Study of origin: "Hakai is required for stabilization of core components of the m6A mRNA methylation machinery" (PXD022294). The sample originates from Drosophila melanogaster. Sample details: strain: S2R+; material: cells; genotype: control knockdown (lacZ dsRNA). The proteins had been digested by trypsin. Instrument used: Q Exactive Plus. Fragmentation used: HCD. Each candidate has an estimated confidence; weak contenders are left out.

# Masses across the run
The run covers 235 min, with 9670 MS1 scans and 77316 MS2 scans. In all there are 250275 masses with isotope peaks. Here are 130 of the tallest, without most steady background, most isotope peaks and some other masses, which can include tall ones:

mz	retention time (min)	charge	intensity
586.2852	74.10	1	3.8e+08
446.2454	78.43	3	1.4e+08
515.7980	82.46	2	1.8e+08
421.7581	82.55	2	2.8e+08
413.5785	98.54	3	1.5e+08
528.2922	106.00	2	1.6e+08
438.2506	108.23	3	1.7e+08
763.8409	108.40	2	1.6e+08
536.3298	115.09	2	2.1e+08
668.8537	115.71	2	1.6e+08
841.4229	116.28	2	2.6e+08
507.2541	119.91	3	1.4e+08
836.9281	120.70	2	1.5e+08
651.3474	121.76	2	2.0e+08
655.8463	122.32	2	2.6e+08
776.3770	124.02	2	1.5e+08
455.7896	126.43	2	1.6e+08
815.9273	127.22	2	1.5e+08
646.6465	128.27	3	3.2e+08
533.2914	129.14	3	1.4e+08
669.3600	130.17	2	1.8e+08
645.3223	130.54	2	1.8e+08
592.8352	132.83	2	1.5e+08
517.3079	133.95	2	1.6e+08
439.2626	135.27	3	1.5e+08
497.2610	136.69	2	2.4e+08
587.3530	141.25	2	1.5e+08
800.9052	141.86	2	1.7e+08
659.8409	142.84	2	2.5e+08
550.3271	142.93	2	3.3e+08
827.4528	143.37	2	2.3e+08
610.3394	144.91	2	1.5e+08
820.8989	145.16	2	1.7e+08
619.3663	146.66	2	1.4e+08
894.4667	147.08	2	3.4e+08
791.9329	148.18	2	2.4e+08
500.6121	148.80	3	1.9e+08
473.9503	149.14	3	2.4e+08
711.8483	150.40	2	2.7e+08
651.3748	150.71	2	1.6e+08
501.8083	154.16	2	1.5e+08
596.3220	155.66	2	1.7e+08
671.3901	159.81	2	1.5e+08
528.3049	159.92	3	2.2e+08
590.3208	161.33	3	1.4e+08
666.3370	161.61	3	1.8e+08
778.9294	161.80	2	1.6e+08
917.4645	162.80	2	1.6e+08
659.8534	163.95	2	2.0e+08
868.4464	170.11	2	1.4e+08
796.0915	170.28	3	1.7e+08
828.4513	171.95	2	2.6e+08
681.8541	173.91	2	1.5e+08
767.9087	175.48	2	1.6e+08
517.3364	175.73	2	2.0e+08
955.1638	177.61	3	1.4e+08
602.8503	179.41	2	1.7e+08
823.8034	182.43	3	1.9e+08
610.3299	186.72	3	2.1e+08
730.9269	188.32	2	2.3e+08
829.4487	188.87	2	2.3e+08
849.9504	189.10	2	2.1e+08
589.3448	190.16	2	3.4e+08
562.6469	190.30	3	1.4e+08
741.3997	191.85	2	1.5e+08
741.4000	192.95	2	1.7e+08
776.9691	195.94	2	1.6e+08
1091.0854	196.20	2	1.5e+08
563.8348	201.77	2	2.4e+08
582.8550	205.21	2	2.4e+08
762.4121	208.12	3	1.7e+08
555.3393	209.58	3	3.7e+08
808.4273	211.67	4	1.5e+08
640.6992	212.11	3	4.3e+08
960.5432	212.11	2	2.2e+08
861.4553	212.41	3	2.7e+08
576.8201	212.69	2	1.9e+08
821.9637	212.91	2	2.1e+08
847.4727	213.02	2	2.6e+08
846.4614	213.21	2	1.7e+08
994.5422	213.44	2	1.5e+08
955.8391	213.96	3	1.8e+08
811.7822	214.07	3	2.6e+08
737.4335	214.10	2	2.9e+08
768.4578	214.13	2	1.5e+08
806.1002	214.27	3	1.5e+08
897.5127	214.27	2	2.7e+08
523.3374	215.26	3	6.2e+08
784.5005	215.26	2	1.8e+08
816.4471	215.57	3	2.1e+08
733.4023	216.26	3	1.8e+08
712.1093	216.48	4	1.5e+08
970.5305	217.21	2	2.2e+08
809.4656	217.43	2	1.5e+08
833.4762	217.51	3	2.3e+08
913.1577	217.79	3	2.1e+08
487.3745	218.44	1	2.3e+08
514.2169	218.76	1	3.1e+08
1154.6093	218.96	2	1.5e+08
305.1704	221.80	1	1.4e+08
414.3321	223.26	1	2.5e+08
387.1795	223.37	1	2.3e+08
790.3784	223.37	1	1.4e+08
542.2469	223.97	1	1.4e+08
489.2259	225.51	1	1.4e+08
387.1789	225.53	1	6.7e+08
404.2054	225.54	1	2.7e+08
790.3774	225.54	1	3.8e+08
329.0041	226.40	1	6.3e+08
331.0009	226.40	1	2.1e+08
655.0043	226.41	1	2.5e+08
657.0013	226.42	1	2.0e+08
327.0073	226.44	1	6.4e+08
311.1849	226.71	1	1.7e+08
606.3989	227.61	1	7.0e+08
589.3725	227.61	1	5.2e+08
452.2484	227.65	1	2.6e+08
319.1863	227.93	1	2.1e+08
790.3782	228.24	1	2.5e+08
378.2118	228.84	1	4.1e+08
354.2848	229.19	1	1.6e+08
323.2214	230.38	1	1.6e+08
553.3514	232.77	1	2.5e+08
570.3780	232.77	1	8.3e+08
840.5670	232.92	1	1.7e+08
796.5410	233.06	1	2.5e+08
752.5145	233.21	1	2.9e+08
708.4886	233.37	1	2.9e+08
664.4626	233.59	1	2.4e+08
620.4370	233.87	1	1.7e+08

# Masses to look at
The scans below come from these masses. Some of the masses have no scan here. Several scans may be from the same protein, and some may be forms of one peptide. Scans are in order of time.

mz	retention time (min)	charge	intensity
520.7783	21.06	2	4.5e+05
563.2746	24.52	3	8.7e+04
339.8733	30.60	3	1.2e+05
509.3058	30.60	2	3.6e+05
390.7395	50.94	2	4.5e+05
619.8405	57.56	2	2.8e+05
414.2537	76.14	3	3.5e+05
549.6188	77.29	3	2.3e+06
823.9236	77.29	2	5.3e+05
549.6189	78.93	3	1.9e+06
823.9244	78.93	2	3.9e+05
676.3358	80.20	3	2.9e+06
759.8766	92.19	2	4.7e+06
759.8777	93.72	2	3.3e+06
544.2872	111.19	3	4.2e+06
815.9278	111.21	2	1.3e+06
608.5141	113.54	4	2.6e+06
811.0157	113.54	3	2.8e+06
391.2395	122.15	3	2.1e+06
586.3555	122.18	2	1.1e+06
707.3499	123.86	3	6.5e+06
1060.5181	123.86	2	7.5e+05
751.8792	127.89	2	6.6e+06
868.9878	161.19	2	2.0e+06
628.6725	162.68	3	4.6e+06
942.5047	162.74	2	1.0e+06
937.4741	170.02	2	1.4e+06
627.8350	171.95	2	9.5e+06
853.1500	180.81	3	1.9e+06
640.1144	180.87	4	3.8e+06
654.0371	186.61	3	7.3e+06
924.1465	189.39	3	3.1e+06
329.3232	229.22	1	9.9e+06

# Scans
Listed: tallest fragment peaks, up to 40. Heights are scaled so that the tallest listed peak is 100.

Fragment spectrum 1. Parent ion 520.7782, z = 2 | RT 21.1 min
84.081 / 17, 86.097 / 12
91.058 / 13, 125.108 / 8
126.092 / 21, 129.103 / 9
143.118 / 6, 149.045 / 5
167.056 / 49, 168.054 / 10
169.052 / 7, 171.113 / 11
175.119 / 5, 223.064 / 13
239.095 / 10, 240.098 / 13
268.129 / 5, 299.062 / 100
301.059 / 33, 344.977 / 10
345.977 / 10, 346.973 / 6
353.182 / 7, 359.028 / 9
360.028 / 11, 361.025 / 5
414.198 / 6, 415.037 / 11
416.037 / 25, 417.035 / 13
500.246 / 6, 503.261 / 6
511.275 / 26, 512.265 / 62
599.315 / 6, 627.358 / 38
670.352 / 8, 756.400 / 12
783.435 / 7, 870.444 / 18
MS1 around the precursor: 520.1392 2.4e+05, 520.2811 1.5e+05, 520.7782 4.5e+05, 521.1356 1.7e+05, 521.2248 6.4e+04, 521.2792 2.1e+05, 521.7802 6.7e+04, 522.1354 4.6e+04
Peak assignments:
y1 +R: 175.119
y5: 627.358
y6 +E: 756.400
y7 +N: 870.444
b1 +[+42.0106]-K: 171.113
b3 +NE: 414.198
b2-NH3: 268.129
a1: 143.118
prec-NH3++: 512.265
K-NH3 immonium: 84.081
L/I immonium: 86.097
Peptide call: [+42.0106]-KNEPINQR
Confidence in the match: good
Next best: none in contention
Protein: FI04003p (CG1371-RA, B9EQR0)

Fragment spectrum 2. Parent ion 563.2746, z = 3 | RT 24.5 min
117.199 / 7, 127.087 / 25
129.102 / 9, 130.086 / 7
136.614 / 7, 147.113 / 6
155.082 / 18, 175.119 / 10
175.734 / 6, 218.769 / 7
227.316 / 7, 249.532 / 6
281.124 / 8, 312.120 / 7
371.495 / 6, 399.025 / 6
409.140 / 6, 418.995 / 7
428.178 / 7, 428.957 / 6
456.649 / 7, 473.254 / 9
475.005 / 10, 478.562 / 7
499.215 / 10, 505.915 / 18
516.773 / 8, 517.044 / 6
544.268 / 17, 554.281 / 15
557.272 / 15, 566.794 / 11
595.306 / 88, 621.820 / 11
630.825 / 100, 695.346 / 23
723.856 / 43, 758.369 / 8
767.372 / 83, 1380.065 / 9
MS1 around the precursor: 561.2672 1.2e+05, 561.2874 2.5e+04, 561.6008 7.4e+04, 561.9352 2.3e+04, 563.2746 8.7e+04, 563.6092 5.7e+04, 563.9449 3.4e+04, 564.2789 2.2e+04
Peak assignments:
y1 +R: 175.119
y13++: 566.794
y14++ +G: 595.306
y15++ +A: 630.825
y16++ +E: 695.346
y17++ +G: 723.856
y18++ +S: 767.372
y19+++ +P: 544.268
b2 +GP: 155.082
b5 +SGE: 428.178
b6 +A: 499.215
y15-H2O++: 621.820
y18-H2O++: 758.369
b4-H2O: 281.124
a2: 127.087
prec-H2O+++: 557.272
Peptide call: GPSGEAGTSGGAGGTGGVRR
Confidence in the match: good
Next best: none in contention
Protein: Protein pecanex (pcx, P18490)

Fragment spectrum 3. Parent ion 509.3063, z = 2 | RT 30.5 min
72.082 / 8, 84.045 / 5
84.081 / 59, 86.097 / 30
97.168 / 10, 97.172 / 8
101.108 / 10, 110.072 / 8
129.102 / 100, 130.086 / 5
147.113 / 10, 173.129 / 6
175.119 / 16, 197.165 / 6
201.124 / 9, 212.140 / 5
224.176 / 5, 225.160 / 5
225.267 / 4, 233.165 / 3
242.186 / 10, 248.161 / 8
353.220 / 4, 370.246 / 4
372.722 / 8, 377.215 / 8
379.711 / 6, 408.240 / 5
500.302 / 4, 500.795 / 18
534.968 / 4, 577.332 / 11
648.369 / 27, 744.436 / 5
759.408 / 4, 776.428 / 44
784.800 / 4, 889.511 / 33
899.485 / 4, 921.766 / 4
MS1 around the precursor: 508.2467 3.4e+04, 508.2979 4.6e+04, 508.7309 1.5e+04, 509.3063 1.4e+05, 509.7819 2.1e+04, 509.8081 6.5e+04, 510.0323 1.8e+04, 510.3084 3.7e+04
Peak assignments:
y1 +R: 175.119
y3 +TT: 377.215
y5 +TV: 577.332
y6 +A: 648.369
y7 +Q: 776.428
y8 +L: 889.511
b2 +KL: 242.186
b3 +Q: 370.246
y7-NH3: 759.408
y7-H2O++: 379.711
b2-H2O: 224.176
b2-NH3: 225.160
b3-NH3: 353.220
b4-H2O++: 212.140
a1: 101.108
prec-H2O++: 500.302
prec-NH3++: 500.795
int. TV-CO: 173.129
int. TV: 201.124
V immonium: 72.082
Q-NH3 immonium: 84.045
K-NH3 immonium: 84.081
L/I immonium: 86.097
Peptide call: KLQATVTTR
Confidence in the match: firm
Next best: none in contention
Protein: Protein pecanex (pcx, P18490)

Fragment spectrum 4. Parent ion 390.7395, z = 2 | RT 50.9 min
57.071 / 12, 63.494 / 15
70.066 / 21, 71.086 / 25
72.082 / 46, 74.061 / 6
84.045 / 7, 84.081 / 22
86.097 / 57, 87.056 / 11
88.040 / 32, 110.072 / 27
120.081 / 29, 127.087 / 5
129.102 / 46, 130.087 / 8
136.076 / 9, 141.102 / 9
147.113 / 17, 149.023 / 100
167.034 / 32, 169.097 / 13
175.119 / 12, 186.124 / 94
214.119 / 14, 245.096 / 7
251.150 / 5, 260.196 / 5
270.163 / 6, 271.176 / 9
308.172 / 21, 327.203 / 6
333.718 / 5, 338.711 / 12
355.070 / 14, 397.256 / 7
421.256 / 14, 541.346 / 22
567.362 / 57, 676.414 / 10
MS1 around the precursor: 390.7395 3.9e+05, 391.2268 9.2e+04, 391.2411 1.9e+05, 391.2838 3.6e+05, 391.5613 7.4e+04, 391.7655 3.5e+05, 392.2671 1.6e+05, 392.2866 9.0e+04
Peak assignments:
y1 +K: 147.113
y2 +I: 260.196
y3 +H: 397.256
y5 +GL: 567.362
y6++ +V: 333.718
b2 +NV: 214.119
y1-H2O: 129.102
y1-NH3: 130.087
a1: 87.056
a2: 186.124
int. LH: 251.150
int. GLH: 308.172
int. GLHI: 421.256
V immonium: 72.082
K-NH3 immonium: 84.081
L/I immonium: 86.097
H immonium: 110.072
Peptide call: NVGLHIK
Confidence in the match: firm
Next best: none in contention
Protein: Serine/threonine-protein kinase PRP4 homolog (Prp4k, X2JAG8)

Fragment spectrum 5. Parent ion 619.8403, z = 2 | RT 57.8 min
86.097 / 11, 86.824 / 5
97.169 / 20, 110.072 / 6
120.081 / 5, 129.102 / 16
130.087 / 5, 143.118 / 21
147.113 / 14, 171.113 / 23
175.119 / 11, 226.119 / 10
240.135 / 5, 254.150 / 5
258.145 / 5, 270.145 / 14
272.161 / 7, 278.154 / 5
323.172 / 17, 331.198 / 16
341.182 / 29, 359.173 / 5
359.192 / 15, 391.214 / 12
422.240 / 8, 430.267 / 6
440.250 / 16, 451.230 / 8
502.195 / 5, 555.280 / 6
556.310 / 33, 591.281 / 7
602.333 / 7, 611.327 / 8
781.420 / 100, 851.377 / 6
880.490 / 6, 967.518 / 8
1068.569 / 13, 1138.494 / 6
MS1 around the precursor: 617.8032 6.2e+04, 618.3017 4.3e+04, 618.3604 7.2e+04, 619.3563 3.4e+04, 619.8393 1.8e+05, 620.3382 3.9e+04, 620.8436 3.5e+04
Peak assignments:
y1 +K: 147.113
y3 +PS: 331.198
y5 +PQ: 556.310
y7 +PQ: 781.420
y7++: 391.214
y8 +V: 880.490
y9 +S: 967.518
y10 +T: 1068.569
b2 +AV: 171.113
b3 +T: 272.161
b4 +S: 359.192
y1-H2O: 129.102
y1-NH3: 130.087
b3-H2O: 254.150
b4-H2O: 341.182
b5-H2O: 440.250
a2: 143.118
prec-NH3++: 611.327
int. PQ: 226.119
int. PQP: 323.172
int. VPQP: 422.240
int. PQPQ: 451.230
Peptide call: AVTSVPQPQPSK
Confidence in the match: firm
Next best: none in contention
Protein: Serine/threonine-protein kinase PRP4 homolog (Prp4k, X2JAG8)

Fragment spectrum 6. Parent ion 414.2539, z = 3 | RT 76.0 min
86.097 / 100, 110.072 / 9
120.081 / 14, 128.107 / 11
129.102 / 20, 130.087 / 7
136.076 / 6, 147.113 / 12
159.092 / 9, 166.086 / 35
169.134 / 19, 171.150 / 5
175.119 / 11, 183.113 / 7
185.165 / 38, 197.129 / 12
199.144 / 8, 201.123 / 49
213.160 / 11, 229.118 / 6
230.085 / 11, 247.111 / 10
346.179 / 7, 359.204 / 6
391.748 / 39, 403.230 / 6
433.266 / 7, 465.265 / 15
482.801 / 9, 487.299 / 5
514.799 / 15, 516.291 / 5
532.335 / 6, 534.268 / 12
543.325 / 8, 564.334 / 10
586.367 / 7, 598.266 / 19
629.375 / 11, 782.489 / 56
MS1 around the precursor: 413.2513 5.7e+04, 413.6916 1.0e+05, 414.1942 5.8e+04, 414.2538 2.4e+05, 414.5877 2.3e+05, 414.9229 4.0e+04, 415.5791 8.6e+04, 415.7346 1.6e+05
Peak assignments:
y1 +R: 175.119
y3 +PS: 359.204
y4 +K: 487.299
y5 +V: 586.367
y7 +PV: 782.489
y7++: 391.748
y8++ +M[+15.9949]: 465.265
y9++ +V: 514.799
y10++ +V: 564.334
b2 +IV: 213.160
y9-CH4SO++: 482.801
y10-CH4SO++: 532.335
b8-NH3++: 433.266
a2: 185.165
int. PV-CO: 169.134
int. VV-CO: 171.150
int. PV: 197.129
int. VV: 199.144
int. VM[+15.9949]: 247.111
int. VVM[+15.9949]: 346.179
L/I immonium: 86.097
Peptide call: IVVM[+15.9949]PVVKPSR
Confidence in the match: firm
Next best: none in contention
Protein: Serine/threonine-protein kinase PRP4 homolog (Prp4k, X2JAG8)

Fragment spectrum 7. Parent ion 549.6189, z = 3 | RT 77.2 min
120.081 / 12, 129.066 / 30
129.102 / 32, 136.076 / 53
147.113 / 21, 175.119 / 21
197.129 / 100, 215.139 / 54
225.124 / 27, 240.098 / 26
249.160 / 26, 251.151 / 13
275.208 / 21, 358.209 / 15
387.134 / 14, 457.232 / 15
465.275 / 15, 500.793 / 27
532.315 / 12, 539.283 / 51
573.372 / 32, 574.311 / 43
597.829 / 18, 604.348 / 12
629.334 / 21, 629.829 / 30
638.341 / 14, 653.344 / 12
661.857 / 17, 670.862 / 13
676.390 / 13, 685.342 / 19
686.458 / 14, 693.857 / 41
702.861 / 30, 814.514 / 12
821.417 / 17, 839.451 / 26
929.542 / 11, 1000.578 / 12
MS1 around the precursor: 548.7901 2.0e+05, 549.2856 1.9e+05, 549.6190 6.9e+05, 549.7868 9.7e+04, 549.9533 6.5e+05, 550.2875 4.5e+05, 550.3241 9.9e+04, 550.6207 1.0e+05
Peak assignments:
y1 +K: 147.113
y2 +K: 275.208
y5 +NAI: 573.372
y6 +I: 686.458
y7 +Q: 814.514
y8 +D: 929.542
y8++: 465.275
y9 +A: 1000.578
y9++: 500.793
y10++ +M[+15.9949]: 574.311
y11++ +Q: 638.341
y12++ +E: 702.861
y1-H2O: 129.102
y11-H2O++: 629.334
y11-NH3++: 629.829
y12-CH4SO++: 670.862
y12-H2O++: 693.857
b2-H2O: 225.124
a2: 215.139
Peptide call: EIEQM[+15.9949]ADQINAIKK
Confidence in the match: firm
Next best: none in contention
Protein: FI04003p (CG1371-RA, B9EQR0)

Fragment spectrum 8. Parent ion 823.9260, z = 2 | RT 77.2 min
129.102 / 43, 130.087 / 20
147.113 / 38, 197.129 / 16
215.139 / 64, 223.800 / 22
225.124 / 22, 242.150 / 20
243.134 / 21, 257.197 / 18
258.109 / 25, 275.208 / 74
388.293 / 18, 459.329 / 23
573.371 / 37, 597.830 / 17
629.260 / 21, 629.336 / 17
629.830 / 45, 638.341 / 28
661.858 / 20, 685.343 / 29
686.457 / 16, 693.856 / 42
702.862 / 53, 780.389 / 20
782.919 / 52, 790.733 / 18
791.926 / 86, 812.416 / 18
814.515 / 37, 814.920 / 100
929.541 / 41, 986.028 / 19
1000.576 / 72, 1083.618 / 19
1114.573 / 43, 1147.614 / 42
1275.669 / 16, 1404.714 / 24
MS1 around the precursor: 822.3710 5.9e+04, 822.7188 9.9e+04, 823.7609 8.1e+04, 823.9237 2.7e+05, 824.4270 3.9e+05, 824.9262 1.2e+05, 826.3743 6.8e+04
The same neutral mass as scan 7, in a different charge state and at about the same time. Recurring here: scan 7's y2, y5, y6, y7, y8, y9, y11++ and y12++.
Peak assignments:
y1 +K: 147.113
y2 +K: 275.208
y3 +I: 388.293
y4 +A: 459.329
y5 +N: 573.371
y6 +I: 686.457
y7 +Q: 814.515
y8 +D: 929.541
y9 +A: 1000.576
y10 +M[+15.9949]: 1147.614
y11 +Q: 1275.669
y11++: 638.341
y12 +E: 1404.714
y12++: 702.862
b2 +EI: 243.134
y1-H2O: 129.102
y1-NH3: 130.087
y2-H2O: 257.197
y10-CH4SO: 1083.618
y11-H2O++: 629.336
y11-NH3++: 629.830
y12-H2O++: 693.856
b2-H2O: 225.124
b5-H2O: 629.260
a2: 215.139
prec-CH4SO++: 791.926
prec-H2O++: 814.920
int. QI: 242.150
int. EQ: 258.109
Peptide call: EIEQM[+15.9949]ADQINAIKK
Confidence in the match: firm
Next best: none in contention
Protein: FI04003p (CG1371-RA, B9EQR0)

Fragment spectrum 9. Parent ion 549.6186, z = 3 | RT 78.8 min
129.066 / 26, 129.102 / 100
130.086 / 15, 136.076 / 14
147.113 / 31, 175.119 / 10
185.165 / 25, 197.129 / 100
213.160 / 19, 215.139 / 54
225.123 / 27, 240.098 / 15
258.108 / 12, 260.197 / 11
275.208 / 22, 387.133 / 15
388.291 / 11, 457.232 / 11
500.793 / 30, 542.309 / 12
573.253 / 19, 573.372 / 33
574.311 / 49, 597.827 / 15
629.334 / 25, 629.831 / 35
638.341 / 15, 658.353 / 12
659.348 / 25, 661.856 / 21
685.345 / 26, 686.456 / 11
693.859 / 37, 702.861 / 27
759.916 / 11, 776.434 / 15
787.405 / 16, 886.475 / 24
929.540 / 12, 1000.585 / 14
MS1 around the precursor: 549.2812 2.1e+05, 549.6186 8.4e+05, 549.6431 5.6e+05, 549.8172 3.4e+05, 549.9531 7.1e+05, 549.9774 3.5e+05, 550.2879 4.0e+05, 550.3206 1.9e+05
The same precursor as scan 7, but 2 min later. Recurring here: scan 7's y5, y6, y8, y9, y9++, y10++, y11++ and y12++.
Peak assignments:
y1 +K: 147.113
y2 +K: 275.208
y3 +I: 388.291
y5 +NA: 573.372
y6 +I: 686.456
y8 +DQ: 929.540
y9 +A: 1000.585
y9++: 500.793
y10++ +M[+15.9949]: 574.311
y11++ +Q: 638.341
y12++ +E: 702.861
y1-H2O: 129.102
y1-NH3: 130.086
y10-CH4SO++: 542.309
y11-H2O++: 629.334
y11-NH3++: 629.831
y12-H2O++: 693.859
b2-H2O: 225.123
a2: 215.139
int. EQ-H2O: 240.098
int. EQ: 258.108
Peptide call: EIEQM[+15.9949]ADQINAIKK
Confidence in the match: firm
Next best: none in contention
Protein: FI04003p (CG1371-RA, B9EQR0)

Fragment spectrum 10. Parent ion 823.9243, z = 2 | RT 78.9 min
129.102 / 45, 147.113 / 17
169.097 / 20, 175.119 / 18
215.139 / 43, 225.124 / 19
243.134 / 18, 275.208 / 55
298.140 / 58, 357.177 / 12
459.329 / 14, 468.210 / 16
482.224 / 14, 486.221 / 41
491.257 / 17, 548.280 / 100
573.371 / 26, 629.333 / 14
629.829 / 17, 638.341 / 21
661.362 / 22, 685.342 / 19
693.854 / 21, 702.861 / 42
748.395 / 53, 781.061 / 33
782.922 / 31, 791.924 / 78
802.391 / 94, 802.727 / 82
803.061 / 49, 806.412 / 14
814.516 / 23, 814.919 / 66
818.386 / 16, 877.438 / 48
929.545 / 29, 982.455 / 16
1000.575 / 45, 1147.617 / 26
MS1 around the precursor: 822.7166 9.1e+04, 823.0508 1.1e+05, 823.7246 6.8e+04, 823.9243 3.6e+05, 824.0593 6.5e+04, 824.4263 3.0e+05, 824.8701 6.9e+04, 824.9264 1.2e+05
The same neutral mass as scan 9, in a different charge state and at about the same time. The peaks in common include scan 9's y1, y2, y5, y8, y9, y11++ and y12++.
Peak assignments:
y1 +K: 147.113
y2 +K: 275.208
y4 +AI: 459.329
y5 +N: 573.371
y7 +QI: 814.516
y8 +D: 929.545
y9 +A: 1000.575
y10 +M[+15.9949]: 1147.617
y11++ +Q: 638.341
y12++ +E: 702.861
b2 +EI: 243.134
y1-H2O: 129.102
y11-H2O++: 629.333
y11-NH3++: 629.829
y12-H2O++: 693.854
b2-H2O: 225.124
b4-H2O: 482.224
a2: 215.139
prec-CH4SO++: 791.924
prec-H2O++: 814.919
int. DQI: 357.177
Peptide call: EIEQM[+15.9949]ADQINAIKK
Confidence in the match: firm
Next best: none in contention
Protein: FI04003p (CG1371-RA, B9EQR0)

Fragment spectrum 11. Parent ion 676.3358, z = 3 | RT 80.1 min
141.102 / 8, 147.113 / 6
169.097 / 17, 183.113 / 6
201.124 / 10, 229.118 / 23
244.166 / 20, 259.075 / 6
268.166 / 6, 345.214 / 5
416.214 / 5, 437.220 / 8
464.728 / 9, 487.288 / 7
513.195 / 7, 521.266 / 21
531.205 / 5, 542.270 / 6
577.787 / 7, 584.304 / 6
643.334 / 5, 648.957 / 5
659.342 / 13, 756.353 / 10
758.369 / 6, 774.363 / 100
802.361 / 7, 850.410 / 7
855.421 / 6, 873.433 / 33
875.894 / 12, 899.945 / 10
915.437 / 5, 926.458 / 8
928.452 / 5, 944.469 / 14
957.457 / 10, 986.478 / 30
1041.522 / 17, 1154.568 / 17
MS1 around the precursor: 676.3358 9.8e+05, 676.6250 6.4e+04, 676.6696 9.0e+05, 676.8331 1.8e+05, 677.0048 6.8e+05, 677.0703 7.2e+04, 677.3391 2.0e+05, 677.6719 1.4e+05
Peak assignments: -
Peptide call: no confident match

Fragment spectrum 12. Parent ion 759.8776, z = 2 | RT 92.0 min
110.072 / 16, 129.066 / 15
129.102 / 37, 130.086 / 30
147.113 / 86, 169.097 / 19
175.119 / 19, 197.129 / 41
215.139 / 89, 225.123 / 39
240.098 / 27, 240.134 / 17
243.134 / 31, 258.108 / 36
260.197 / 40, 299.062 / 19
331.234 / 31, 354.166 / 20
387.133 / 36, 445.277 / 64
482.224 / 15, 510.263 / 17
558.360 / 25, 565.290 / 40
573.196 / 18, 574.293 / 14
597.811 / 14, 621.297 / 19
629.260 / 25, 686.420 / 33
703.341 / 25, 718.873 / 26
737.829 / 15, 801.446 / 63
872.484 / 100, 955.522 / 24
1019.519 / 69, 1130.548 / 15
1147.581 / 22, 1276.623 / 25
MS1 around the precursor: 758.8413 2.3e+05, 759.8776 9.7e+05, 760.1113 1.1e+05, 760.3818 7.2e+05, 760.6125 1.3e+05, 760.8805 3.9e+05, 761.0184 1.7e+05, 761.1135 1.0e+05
Compared with scan 9, this peptide measures about 128.09 Da lighter. The peaks in common include scan 9's y1. Moved by the same mass: scan 9's y3 to 260.197 (y2 here), y5 to 445.277 (y4 here), y6 to 558.360 (y5 here), y8 to 801.446 (y7 here), y9 to 872.484 (y8 here).
Peak assignments:
y1 +K: 147.113
y2 +I: 260.197
y3 +A: 331.234
y4 +N: 445.277
y5 +I: 558.360
y6 +Q: 686.420
y7 +D: 801.446
y8 +A: 872.484
y9 +M[+15.9949]: 1019.519
y9++: 510.263
y10 +Q: 1147.581
y10++: 574.293
y11 +E: 1276.623
b2 +EI: 243.134
y1-H2O: 129.102
y1-NH3: 130.086
y9-CH4SO: 955.522
y10-NH3: 1130.548
y10-H2O++: 565.290
b2-H2O: 225.123
b3-H2O: 354.166
b4-H2O: 482.224
b5-H2O: 629.260
a2: 215.139
int. EQ-H2O: 240.098
int. EQ: 258.108
Peptide call: EIEQM[+15.9949]ADQINAIK
Confidence in the match: firm
Next best: none in contention
Protein: FI04003p (CG1371-RA, B9EQR0)

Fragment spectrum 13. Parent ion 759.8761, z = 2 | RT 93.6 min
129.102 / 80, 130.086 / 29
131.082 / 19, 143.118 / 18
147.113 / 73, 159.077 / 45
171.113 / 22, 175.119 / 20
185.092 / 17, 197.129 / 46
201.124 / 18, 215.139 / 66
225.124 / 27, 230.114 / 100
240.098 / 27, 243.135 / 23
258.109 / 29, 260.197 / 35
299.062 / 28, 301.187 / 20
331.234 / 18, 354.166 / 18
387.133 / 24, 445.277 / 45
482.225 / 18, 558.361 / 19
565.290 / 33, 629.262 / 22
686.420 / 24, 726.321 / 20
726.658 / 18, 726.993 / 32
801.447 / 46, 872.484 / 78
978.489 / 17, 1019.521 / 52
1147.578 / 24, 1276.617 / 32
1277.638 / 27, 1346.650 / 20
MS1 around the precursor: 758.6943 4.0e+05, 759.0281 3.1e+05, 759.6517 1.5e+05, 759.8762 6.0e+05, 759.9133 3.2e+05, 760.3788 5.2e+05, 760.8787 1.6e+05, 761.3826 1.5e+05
Same precursor as scan 12, but 2 min later. The peaks in common include scan 12's y4, y5, y6, y7, y8, y9, y10 and y11.
Peak assignments:
y1 +K: 147.113
y2 +I: 260.197
y3 +A: 331.234
y4 +N: 445.277
y5 +I: 558.361
y6 +Q: 686.420
y7 +D: 801.447
y8 +A: 872.484
y9 +M[+15.9949]: 1019.521
y10 +Q: 1147.578
y11 +E: 1276.617
b2 +EI: 243.135
y1-H2O: 129.102
y1-NH3: 130.086
y10-H2O++: 565.290
b2-H2O: 225.124
b3-H2O: 354.166
b4-H2O: 482.225
b5-H2O: 629.262
a2: 215.139
int. EQ-CO: 230.114
int. EQ-H2O: 240.098
int. EQ: 258.109
Peptide call: EIEQM[+15.9949]ADQINAIK
Confidence in the match: firm
Next best: none in contention
Protein: FI04003p (CG1371-RA, B9EQR0)

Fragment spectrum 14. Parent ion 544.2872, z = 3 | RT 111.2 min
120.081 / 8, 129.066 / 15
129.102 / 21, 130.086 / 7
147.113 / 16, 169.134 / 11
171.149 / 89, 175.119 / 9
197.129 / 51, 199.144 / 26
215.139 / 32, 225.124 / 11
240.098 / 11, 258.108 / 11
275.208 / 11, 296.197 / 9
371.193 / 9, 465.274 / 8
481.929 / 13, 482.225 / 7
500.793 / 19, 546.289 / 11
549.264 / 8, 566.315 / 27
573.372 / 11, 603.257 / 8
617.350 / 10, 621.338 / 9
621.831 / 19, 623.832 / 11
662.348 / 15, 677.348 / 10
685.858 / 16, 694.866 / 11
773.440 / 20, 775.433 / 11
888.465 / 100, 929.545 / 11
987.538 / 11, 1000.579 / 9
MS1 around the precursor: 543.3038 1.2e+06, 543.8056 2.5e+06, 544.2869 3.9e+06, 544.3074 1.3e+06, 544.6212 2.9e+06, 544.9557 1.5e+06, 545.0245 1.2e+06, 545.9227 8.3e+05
Compared with scan 9, the neutral mass is about 15.99 Da lighter. Shared peaks include that scan's y1, y2, y5, y8, y9 and y9++. Shifted by that mass, divided by the ion's charge: that scan's y10++ to 566.315, y12++ to 694.866.
Peak assignments:
y1 +K: 147.113
y2 +K: 275.208
y5 +NAI: 573.372
y8 +DQI: 929.545
y8++: 465.274
y9 +A: 1000.579
y9++: 500.793
y10++ +M: 566.315
y12++ +EQ: 694.866
y1-H2O: 129.102
y1-NH3: 130.086
y11-H2O++: 621.338
y11-NH3++: 621.831
y12-H2O++: 685.858
b2-H2O: 225.124
b4-H2O: 482.225
a2: 215.139
int. IEQ: 371.193
Peptide call: EIEQMADQINAIKK
Confidence in the match: firm
Next best: none in contention
Protein: FI04003p (CG1371-RA, B9EQR0)

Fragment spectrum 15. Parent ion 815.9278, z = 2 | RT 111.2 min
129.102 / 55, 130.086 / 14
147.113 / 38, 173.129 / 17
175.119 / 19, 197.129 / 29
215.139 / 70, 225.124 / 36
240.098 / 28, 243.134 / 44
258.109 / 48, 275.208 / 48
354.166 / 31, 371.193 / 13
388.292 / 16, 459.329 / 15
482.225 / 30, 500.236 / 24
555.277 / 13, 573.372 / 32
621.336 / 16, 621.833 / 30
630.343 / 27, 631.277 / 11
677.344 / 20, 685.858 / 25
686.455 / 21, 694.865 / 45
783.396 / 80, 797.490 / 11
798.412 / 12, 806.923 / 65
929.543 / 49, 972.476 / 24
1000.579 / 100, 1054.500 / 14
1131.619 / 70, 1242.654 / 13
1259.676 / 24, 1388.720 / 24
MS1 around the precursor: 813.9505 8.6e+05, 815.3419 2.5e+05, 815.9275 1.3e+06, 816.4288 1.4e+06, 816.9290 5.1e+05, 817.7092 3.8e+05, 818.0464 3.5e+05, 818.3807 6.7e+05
Same neutral mass as scan 14, at another charge and at about the same time. Recurring here: scan 14's y1, y2, y5, y8, y9 and y12++.
Peak assignments:
y1 +K: 147.113
y2 +K: 275.208
y3 +I: 388.292
y4 +A: 459.329
y5 +N: 573.372
y6 +I: 686.455
y8 +DQ: 929.543
y9 +A: 1000.579
y10 +M: 1131.619
y11 +Q: 1259.676
y11++: 630.343
y12 +E: 1388.720
y12++: 694.865
b2 +EI: 243.134
b4 +EQ: 500.236
b5 +M: 631.277
y1-H2O: 129.102
y1-NH3: 130.086
y7-NH3: 797.490
y11-NH3: 1242.654
y11-H2O++: 621.336
y11-NH3++: 621.833
y12-H2O++: 685.858
b2-H2O: 225.124
b3-H2O: 354.166
b4-H2O: 482.225
a2: 215.139
prec-H2O++: 806.923
int. EQ-H2O: 240.098
int. EQ: 258.109
int. IEQ: 371.193
Peptide call: EIEQMADQINAIKK
Confidence in the match: firm
Next best: none in contention
Protein: FI04003p (CG1371-RA, B9EQR0)

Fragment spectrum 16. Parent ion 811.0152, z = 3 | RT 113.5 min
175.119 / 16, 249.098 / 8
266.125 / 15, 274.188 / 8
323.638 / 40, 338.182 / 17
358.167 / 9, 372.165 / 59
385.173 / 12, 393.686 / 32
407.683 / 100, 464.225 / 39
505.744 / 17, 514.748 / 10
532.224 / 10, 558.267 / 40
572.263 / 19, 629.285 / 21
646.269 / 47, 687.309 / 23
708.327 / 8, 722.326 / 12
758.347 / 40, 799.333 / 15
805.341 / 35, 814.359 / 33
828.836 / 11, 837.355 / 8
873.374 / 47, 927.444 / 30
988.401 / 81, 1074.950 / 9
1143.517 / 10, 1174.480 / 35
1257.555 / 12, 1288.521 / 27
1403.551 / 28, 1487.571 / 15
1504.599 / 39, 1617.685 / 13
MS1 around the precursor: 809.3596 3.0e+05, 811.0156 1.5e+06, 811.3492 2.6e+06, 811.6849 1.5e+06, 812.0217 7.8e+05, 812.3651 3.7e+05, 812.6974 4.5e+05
Peak assignments:
y1 +R: 175.119
y2 +Y: 338.182
y4 +GY: 558.267
y5 +E: 687.309
y6 +A: 758.347
y7 +D: 873.374
y8 +D: 988.401
y9 +W: 1174.480
y10 +N: 1288.521
y11 +D: 1403.551
y12 +T: 1504.599
y13 +L: 1617.685
b2 +HQ: 266.125
b4 +HE: 532.224
b5 +N: 646.269
b5++: 323.638
b6++ +P: 372.165
b7 +A: 814.359
b7++: 407.683
b8 +L: 927.444
b8++: 464.225
b9++ +T: 514.748
b10 +D: 1143.517
b10++: 572.263
b11 +N: 1257.555
b11++: 629.285
b12++ +W: 722.326
b14++ +DD: 837.355
y12-NH3: 1487.571
y18-NH3++: 1074.950
b2-NH3: 249.098
b3-H2O: 385.173
b9-H2O++: 505.744
b14-NH3++: 828.836
prec-NH3+++: 805.341
Peptide call: HQHENPALTDNWDDAEGYYR
Confidence in the match: firm
Next best: none in contention
Protein: Serine/threonine-protein kinase PRP4 homolog (Prp4k, X2JAG8)

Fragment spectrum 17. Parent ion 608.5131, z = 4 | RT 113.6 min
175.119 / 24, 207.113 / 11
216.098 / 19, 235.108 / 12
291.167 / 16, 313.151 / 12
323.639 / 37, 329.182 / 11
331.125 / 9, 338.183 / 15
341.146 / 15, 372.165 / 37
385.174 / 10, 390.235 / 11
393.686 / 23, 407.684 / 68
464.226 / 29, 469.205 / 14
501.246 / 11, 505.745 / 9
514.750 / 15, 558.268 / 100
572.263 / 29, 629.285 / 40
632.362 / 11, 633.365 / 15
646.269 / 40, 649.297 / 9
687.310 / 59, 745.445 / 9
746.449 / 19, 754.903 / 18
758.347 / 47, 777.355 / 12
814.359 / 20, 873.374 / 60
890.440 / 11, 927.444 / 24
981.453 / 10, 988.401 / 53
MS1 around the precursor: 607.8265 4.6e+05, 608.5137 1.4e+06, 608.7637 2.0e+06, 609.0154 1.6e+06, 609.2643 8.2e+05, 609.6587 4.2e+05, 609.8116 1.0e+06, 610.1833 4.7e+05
The same neutral mass as scan 16, in a different charge state and at about the same time. Recurring here: that scan's b11++, y1, y2, y4, y5, y6, y7 and y8.
Peak assignments:
y1 +R: 175.119
y2 +Y: 338.183
y3 +Y: 501.246
y4 +G: 558.268
y5 +E: 687.310
y6 +A: 758.347
y7 +D: 873.374
y8 +D: 988.401
b5: 646.269
b5++: 323.639
b6++ +P: 372.165
b7 +A: 814.359
b7++: 407.684
b8 +L: 927.444
b8++: 464.226
b9++ +T: 514.750
b10++ +D: 572.263
b11++ +N: 629.285
b3-H2O: 385.174
b9-H2O++: 505.745
int. TDN: 331.125
int. ENP: 341.146
Peptide call: HQHENPALTDNWDDAEGYYR
Confidence in the match: firm
Next best: none in contention
Protein: Serine/threonine-protein kinase PRP4 homolog (Prp4k, X2JAG8)

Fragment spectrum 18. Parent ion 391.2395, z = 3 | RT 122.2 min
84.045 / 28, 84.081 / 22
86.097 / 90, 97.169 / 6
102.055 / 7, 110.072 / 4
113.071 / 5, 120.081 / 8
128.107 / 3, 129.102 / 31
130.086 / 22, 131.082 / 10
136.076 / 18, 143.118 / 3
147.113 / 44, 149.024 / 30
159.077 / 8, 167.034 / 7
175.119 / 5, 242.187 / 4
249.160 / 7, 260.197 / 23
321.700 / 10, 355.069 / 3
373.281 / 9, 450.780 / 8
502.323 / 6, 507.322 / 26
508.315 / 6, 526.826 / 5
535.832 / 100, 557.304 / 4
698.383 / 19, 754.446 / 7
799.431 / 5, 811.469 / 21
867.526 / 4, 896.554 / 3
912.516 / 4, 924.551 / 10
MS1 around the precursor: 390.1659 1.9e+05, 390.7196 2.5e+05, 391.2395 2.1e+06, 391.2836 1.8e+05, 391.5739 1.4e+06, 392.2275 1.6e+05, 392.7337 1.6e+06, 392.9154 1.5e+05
Peak assignments:
y1 +K: 147.113
y2 +L: 260.197
y3 +I: 373.281
y4 +E: 502.323
y7++ +REL: 450.780
y8++ +L: 507.322
y9++ +G: 535.832
b2 +TG: 159.077
b5 +LRE: 557.304
b7 +LE: 799.431
b8 +I: 912.516
y1-H2O: 129.102
y1-NH3: 130.086
y2-H2O: 242.187
y9-H2O++: 526.826
a2: 131.082
E-H2O immonium: 84.045
K-NH3 immonium: 84.081
L/I immonium: 86.097
E immonium: 102.055
Peptide call: TGLRELEILK
Confidence in the match: firm
Next best: none in contention
Protein: Serine/threonine-protein kinase PRP4 homolog (Prp4k, X2JAG8)

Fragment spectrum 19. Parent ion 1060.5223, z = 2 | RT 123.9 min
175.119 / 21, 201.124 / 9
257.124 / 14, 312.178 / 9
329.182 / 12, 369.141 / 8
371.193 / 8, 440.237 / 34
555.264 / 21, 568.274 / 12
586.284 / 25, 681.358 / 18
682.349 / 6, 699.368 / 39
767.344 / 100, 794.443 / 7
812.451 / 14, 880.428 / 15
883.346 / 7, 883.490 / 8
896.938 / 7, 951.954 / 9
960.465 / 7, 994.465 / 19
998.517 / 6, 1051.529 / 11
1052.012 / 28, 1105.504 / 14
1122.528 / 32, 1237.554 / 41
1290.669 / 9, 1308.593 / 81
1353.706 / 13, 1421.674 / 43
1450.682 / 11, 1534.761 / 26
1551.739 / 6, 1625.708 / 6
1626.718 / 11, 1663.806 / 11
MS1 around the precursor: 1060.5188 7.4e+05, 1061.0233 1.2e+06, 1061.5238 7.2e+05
Peak assignments:
y1 +R: 175.119
y2 +H: 312.178
y3 +Q: 440.237
y4 +D: 555.264
y6 +PD: 767.344
y7 +L: 880.428
y8 +N: 994.465
y9 +Q: 1122.528
y10 +D: 1237.554
y11 +A: 1308.593
y12 +I: 1421.674
y13 +L: 1534.761
y14 +E: 1663.806
y16++ +QQ: 960.465
b2 +SL: 201.124
b3 +Q: 329.182
b5 +QE: 586.284
b6 +L: 699.368
b7 +I: 812.451
b8 +A: 883.490
b9 +D: 998.517
b12 +QNL: 1353.706
y9-NH3: 1105.504
y16-NH3++: 951.954
b5-H2O: 568.274
b6-H2O: 681.358
b7-H2O: 794.443
prec-NH3++: 1052.012
int. QQ: 257.124
int. QEL: 371.193
Peptide call: SLQQELIADQNLPDDQHR
Confidence in the match: firm
Next best: none in contention
Protein: Serine/threonine-protein kinase PRP4 homolog (Prp4k, X2JAG8)

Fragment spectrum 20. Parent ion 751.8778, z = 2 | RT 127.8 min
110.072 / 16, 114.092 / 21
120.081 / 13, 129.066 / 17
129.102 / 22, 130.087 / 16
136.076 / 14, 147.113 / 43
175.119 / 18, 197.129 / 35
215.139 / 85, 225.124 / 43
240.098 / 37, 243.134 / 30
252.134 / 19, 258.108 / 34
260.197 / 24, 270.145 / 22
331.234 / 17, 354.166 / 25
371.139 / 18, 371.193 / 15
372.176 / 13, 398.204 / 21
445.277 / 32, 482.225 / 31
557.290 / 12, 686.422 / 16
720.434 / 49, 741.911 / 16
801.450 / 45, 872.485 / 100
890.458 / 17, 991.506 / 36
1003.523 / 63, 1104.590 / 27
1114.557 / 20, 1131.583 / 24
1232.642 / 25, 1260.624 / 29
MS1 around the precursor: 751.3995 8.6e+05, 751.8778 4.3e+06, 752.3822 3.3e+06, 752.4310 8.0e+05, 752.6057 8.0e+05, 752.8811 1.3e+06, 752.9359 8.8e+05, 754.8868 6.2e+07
Compared with scan 13, this peptide measures about 16.00 Da lighter. The peaks in common include scan 13's b2, y1, y2, y3, y4, y6, y7 and y8. Shifted by that mass: scan 13's y9 to 1003.523, y10 to 1131.583, y11 to 1260.624.
Peak assignments:
y1 +K: 147.113
y2 +I: 260.197
y3 +A: 331.234
y4 +N: 445.277
y6 +QI: 686.422
y7 +D: 801.450
y8 +A: 872.485
y9 +M: 1003.523
y10 +Q: 1131.583
y11 +E: 1260.624
b2 +EI: 243.134
b3 +E: 372.176
y1-H2O: 129.102
y1-NH3: 130.087
y10-NH3: 1114.557
y10-H2O++: 557.290
b2-H2O: 225.124
b3-H2O: 354.166
b4-H2O: 482.225
a2: 215.139
int. EQ-H2O: 240.098
int. EQ: 258.108
int. IEQ: 371.193
Peptide call: EIEQMADQINAIK
Confidence in the match: firm
Next best: none in contention
Protein: FI04003p (CG1371-RA, B9EQR0)

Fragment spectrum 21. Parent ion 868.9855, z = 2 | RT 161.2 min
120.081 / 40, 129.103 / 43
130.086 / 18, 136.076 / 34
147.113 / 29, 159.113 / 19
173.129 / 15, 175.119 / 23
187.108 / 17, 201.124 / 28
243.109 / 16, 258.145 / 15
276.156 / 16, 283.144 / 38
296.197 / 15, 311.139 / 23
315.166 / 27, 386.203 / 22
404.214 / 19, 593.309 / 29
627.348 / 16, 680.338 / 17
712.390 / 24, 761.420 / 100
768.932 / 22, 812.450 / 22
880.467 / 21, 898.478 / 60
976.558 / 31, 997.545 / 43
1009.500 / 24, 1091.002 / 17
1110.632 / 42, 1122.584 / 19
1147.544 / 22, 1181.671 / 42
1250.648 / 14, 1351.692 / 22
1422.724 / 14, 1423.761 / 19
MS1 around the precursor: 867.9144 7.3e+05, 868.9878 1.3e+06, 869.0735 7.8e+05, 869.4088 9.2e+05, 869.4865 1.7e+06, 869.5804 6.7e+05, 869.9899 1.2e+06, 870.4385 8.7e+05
Peak assignments:
y1 +K: 147.113
y2 +E: 276.156
y3 +Q: 404.214
y6 +PFI: 761.420
y7 +H: 898.478
y8 +V: 997.545
y9 +L: 1110.632
y10 +A: 1181.671
y12 +NQ: 1423.761
y12++: 712.390
y13++ +L: 768.932
y14++ +S: 812.450
b2 +IS: 201.124
b6: 627.348
b9 +LVH: 976.558
y1-H2O: 129.103
y1-NH3: 130.086
y2-H2O: 258.145
y3-H2O: 386.203
y7-H2O: 880.467
b3-H2O: 296.197
a2: 173.129
int. NQ: 243.109
F immonium: 120.081
Peptide call: ISLNQALVHPFIQEK
Confidence in the match: firm
Next best: none in contention
Protein: Serine/threonine-protein kinase PRP4 homolog (Prp4k, X2JAG8)
Further peaks fit a co-eluting peptide: SVQATQLDLTSPYWK (2+, m/z 868.95): b2 187.108, b3 315.166, y4 593.309, y5 680.338, y8 1009.500, y9 1122.584, y10 1250.648, y11 1351.692, y12 1422.724

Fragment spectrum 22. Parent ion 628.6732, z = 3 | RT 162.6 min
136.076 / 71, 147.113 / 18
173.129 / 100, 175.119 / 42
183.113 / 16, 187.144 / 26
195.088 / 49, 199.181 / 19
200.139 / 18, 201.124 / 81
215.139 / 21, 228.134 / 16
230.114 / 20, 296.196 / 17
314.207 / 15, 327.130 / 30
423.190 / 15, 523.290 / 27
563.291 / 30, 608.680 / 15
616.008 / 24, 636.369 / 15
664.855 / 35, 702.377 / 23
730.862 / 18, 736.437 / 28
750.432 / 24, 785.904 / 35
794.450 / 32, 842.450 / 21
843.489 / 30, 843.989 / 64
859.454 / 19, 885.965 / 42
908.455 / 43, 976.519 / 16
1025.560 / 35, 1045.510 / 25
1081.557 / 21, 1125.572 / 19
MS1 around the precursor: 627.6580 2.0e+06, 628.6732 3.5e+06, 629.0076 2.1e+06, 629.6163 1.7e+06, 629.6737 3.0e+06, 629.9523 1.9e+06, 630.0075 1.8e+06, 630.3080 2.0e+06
Relative to scan 21, the neutral mass is about 147.04 Da heavier. The peaks in common include that scan's b2. Moved by the same mass, divided by the ion's charge: that scan's y2 to 423.190 (y3 here), y6 to 908.455 (y7 here), y7 to 1045.510 (y8 here), y12++ to 785.904 (y13++ here), y13++ to 842.450 (y14++ here).
Peak assignments:
y3 +EKM[+15.9949]: 423.190
y7: 908.455
y8 +H: 1045.510
y11++ +ALV: 664.855
y13++ +NQ: 785.904
y14++ +L: 842.450
y15++ +S: 885.965
b2 +IS: 201.124
b3 +L: 314.207
b2-H2O: 183.113
b3-H2O: 296.196
a2: 173.129
Peptide call: ISLNQALVHPFIQEKM[+15.9949]
Confidence in the match: good
Next best: none in contention
Protein: Serine/threonine-protein kinase PRP4 homolog (Prp4k, X2JAG8)

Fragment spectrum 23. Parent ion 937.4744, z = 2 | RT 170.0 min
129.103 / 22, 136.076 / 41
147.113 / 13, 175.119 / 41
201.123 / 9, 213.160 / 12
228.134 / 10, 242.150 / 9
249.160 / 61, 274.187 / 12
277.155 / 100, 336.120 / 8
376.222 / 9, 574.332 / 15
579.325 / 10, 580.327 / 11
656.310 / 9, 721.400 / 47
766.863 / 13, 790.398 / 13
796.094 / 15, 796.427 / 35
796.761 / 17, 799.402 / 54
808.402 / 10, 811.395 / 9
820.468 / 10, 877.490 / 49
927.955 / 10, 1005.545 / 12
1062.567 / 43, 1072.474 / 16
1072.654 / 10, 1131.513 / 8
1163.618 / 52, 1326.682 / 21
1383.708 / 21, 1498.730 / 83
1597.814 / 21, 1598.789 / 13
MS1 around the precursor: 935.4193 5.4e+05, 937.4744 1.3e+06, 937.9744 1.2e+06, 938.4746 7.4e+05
Peak assignments:
y1 +R: 175.119
y2 +V: 274.187
y5 +SNV: 574.332
y6 +F: 721.400
y7 +V: 820.468
y8 +G: 877.490
y9 +Q: 1005.545
y10 +G: 1062.567
y11 +T: 1163.618
y12 +Y: 1326.682
y13 +G: 1383.708
y14 +N[+0.9840]: 1498.730
y15++ +V: 799.402
b2 +YL: 277.155
b3 +V: 376.222
y15-H2O++: 790.398
a2: 249.160
int. LV: 213.160
int. N[+0.9840]GY: 336.120
Y immonium: 136.076
Peptide call: YLVN[+0.9840]GYTGQGVFSNVVR
Confidence in the match: firm
Next best: none in contention
Protein: Serine/threonine-protein kinase PRP4 homolog (Prp4k, X2JAG8)

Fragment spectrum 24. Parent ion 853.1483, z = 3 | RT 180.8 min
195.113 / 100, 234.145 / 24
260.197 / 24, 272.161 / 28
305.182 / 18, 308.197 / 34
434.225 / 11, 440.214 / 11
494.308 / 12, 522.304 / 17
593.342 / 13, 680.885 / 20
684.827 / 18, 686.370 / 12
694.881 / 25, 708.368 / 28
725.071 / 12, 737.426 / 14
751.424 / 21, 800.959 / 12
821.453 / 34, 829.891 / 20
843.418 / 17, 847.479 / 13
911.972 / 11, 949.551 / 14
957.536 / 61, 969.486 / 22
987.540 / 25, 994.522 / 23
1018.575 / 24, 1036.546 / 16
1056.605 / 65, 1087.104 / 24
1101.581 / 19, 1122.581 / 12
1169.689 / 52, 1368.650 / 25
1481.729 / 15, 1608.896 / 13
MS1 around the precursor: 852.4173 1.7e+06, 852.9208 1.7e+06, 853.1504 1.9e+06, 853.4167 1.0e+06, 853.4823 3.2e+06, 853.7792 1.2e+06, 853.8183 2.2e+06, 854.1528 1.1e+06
Peak assignments:
y2 +LK: 260.197
y8: 957.536
y9 +V: 1056.605
y10 +L: 1169.689
y14: 1608.896
y18++: 1018.575
y19++ +H: 1087.104
b3 +TGI: 272.161
b5 +LH: 522.304
b6 +A: 593.342
b7 +D: 708.368
b8 +I: 821.453
b9 +K: 949.551
b13++: 694.881
b14++ +L: 751.424
b15++ +V: 800.959
b19++: 1036.546
b13-NH3++: 686.370
a5: 494.308
prec-NH3+++: 847.479
int. PDNI: 440.214
Peptide call: TGILHADIKPDNILVNENNLILK
Confidence in the match: firm
Next best: none in contention
Protein: Serine/threonine-protein kinase PRP4 homolog (Prp4k, X2JAG8)

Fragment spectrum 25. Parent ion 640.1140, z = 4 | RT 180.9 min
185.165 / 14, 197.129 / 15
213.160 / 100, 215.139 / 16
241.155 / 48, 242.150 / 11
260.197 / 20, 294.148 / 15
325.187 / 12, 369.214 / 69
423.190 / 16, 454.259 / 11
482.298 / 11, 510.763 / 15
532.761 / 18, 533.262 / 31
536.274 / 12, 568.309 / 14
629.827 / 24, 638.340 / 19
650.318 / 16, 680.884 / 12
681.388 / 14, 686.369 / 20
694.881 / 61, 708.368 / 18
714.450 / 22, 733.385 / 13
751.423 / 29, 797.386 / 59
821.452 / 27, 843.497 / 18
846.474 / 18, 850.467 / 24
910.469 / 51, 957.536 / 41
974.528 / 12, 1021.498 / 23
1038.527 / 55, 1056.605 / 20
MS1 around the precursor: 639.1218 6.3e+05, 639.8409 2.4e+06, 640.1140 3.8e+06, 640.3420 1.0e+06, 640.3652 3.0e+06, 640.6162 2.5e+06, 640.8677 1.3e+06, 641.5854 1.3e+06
The same neutral mass as scan 24, at another charge and at about the same time. Recurring here: scan 24's b7, b8, b13++, b14++, y2, y8 and y9.
Peak assignments:
y2 +LK: 260.197
y6: 714.450
y7 +E: 843.497
y8 +N: 957.536
y9 +V: 1056.605
b7: 708.368
b8 +I: 821.452
b12++: 638.340
b13++ +I: 694.881
b14++ +L: 751.423
b12-NH3++: 629.827
b13-NH3++: 686.369
Peptide call: TGILHADIKPDNILVNENNLILK
Confidence in the match: good
Next best: none in contention
Protein: Serine/threonine-protein kinase PRP4 homolog (Prp4k, X2JAG8)

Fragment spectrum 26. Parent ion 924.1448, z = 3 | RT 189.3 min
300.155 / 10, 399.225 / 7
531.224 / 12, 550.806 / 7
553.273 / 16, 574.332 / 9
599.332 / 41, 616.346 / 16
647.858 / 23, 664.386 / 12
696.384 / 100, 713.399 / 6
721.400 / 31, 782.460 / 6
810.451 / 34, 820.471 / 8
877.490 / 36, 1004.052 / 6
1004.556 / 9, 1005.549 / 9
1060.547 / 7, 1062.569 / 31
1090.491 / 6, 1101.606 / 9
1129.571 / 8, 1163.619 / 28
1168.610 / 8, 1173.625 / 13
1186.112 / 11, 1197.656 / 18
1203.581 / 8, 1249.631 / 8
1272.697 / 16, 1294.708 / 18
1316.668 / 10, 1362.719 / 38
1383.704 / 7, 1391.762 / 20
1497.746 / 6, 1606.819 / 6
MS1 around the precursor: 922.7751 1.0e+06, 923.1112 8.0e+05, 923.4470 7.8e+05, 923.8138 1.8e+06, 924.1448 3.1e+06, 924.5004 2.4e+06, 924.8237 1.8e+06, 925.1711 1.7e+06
Peak assignments:
y5: 574.332
y6 +F: 721.400
y7 +V: 820.471
y8 +G: 877.490
y9 +Q: 1005.549
y10 +G: 1062.569
y11 +T: 1163.619
y13 +GY: 1383.704
y14 +N: 1497.746
y20++: 1129.571
y21++ +L: 1186.112
b3 +IGE: 300.155
b4 +V: 399.225
b9: 1060.547
b10 +L: 1173.625
b11 +V: 1272.697
b14 +NGY: 1606.819
Peptide call: IGEVLDNRYLVNGYTGQGVFSNVVR selected as M+1
Confidence in the match: good
Next best: none in contention
Protein: Serine/threonine-protein kinase PRP4 homolog (Prp4k, X2JAG8)

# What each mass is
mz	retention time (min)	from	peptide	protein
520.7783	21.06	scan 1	[+42.0106]-KNEPINQR	FI04003p (B9EQR0)
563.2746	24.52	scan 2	GPSGEAGTSGGAGGTGGVRR	pcx
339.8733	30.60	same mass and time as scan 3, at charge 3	KLQATVTTR	pcx
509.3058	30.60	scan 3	KLQATVTTR	pcx
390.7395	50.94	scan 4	NVGLHIK	Prp4k
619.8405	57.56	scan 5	AVTSVPQPQPSK	Prp4k
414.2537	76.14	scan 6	IVVM[+15.9949]PVVKPSR	Prp4k
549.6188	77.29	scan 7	EIEQM[+15.9949]ADQINAIKK	FI04003p (B9EQR0)
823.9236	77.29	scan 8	EIEQM[+15.9949]ADQINAIKK	FI04003p (B9EQR0)
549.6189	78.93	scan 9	EIEQM[+15.9949]ADQINAIKK	FI04003p (B9EQR0)
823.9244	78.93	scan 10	EIEQM[+15.9949]ADQINAIKK	FI04003p (B9EQR0)
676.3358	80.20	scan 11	unknown	-
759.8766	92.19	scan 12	EIEQM[+15.9949]ADQINAIK	FI04003p (B9EQR0)
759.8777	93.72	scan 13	EIEQM[+15.9949]ADQINAIK	FI04003p (B9EQR0)
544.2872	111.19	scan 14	EIEQMADQINAIKK	FI04003p (B9EQR0)
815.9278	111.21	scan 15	EIEQMADQINAIKK	FI04003p (B9EQR0)
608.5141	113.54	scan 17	HQHENPALTDNWDDAEGYYR	Prp4k
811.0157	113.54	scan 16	HQHENPALTDNWDDAEGYYR	Prp4k
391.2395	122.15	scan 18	TGLRELEILK	Prp4k
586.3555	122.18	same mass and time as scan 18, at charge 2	TGLRELEILK	Prp4k
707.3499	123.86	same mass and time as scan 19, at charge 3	SLQQELIADQNLPDDQHR	Prp4k
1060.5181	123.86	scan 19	SLQQELIADQNLPDDQHR	Prp4k
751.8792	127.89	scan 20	EIEQMADQINAIK	FI04003p (B9EQR0)
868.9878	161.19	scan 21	ISLNQALVHPFIQEK	Prp4k
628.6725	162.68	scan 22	ISLNQALVHPFIQEKM[+15.9949]	Prp4k
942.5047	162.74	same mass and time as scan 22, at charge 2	ISLNQALVHPFIQEKM[+15.9949]	Prp4k
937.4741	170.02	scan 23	YLVN[+0.9840]GYTGQGVFSNVVR	Prp4k
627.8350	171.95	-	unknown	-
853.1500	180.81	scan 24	TGILHADIKPDNILVNENNLILK	Prp4k
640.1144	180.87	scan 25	TGILHADIKPDNILVNENNLILK	Prp4k
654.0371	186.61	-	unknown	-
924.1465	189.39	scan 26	IGEVLDNRYLVNGYTGQGVFSNVVR selected as M+1	Prp4k
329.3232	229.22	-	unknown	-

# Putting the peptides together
- Scans 1, 7, 8, 9, 10, 12, 13, 14, 15 and 20: 3 peptides of FI04003p (CG1371-RA, B9EQR0). These scans cover residues 1173-1194 of its 1200 residues.
- Scans 2 and 3: 2 peptides of Protein pecanex (pcx, P18490). These scans cover residues 593-612 and 1817-1825 of its 3413 residues.
- Scans 4, 5, 6, 16, 17, 18, 19, 21, 22, 23, 24, 25 and 26: 11 peptides of Serine/threonine-protein kinase PRP4 homolog (Prp4k, X2JAG8). These scans cover residues 208-219, 562-581, 584-608, 633-642, 689-695, 714-736, 848-876 and 897-912 of its 912 residues.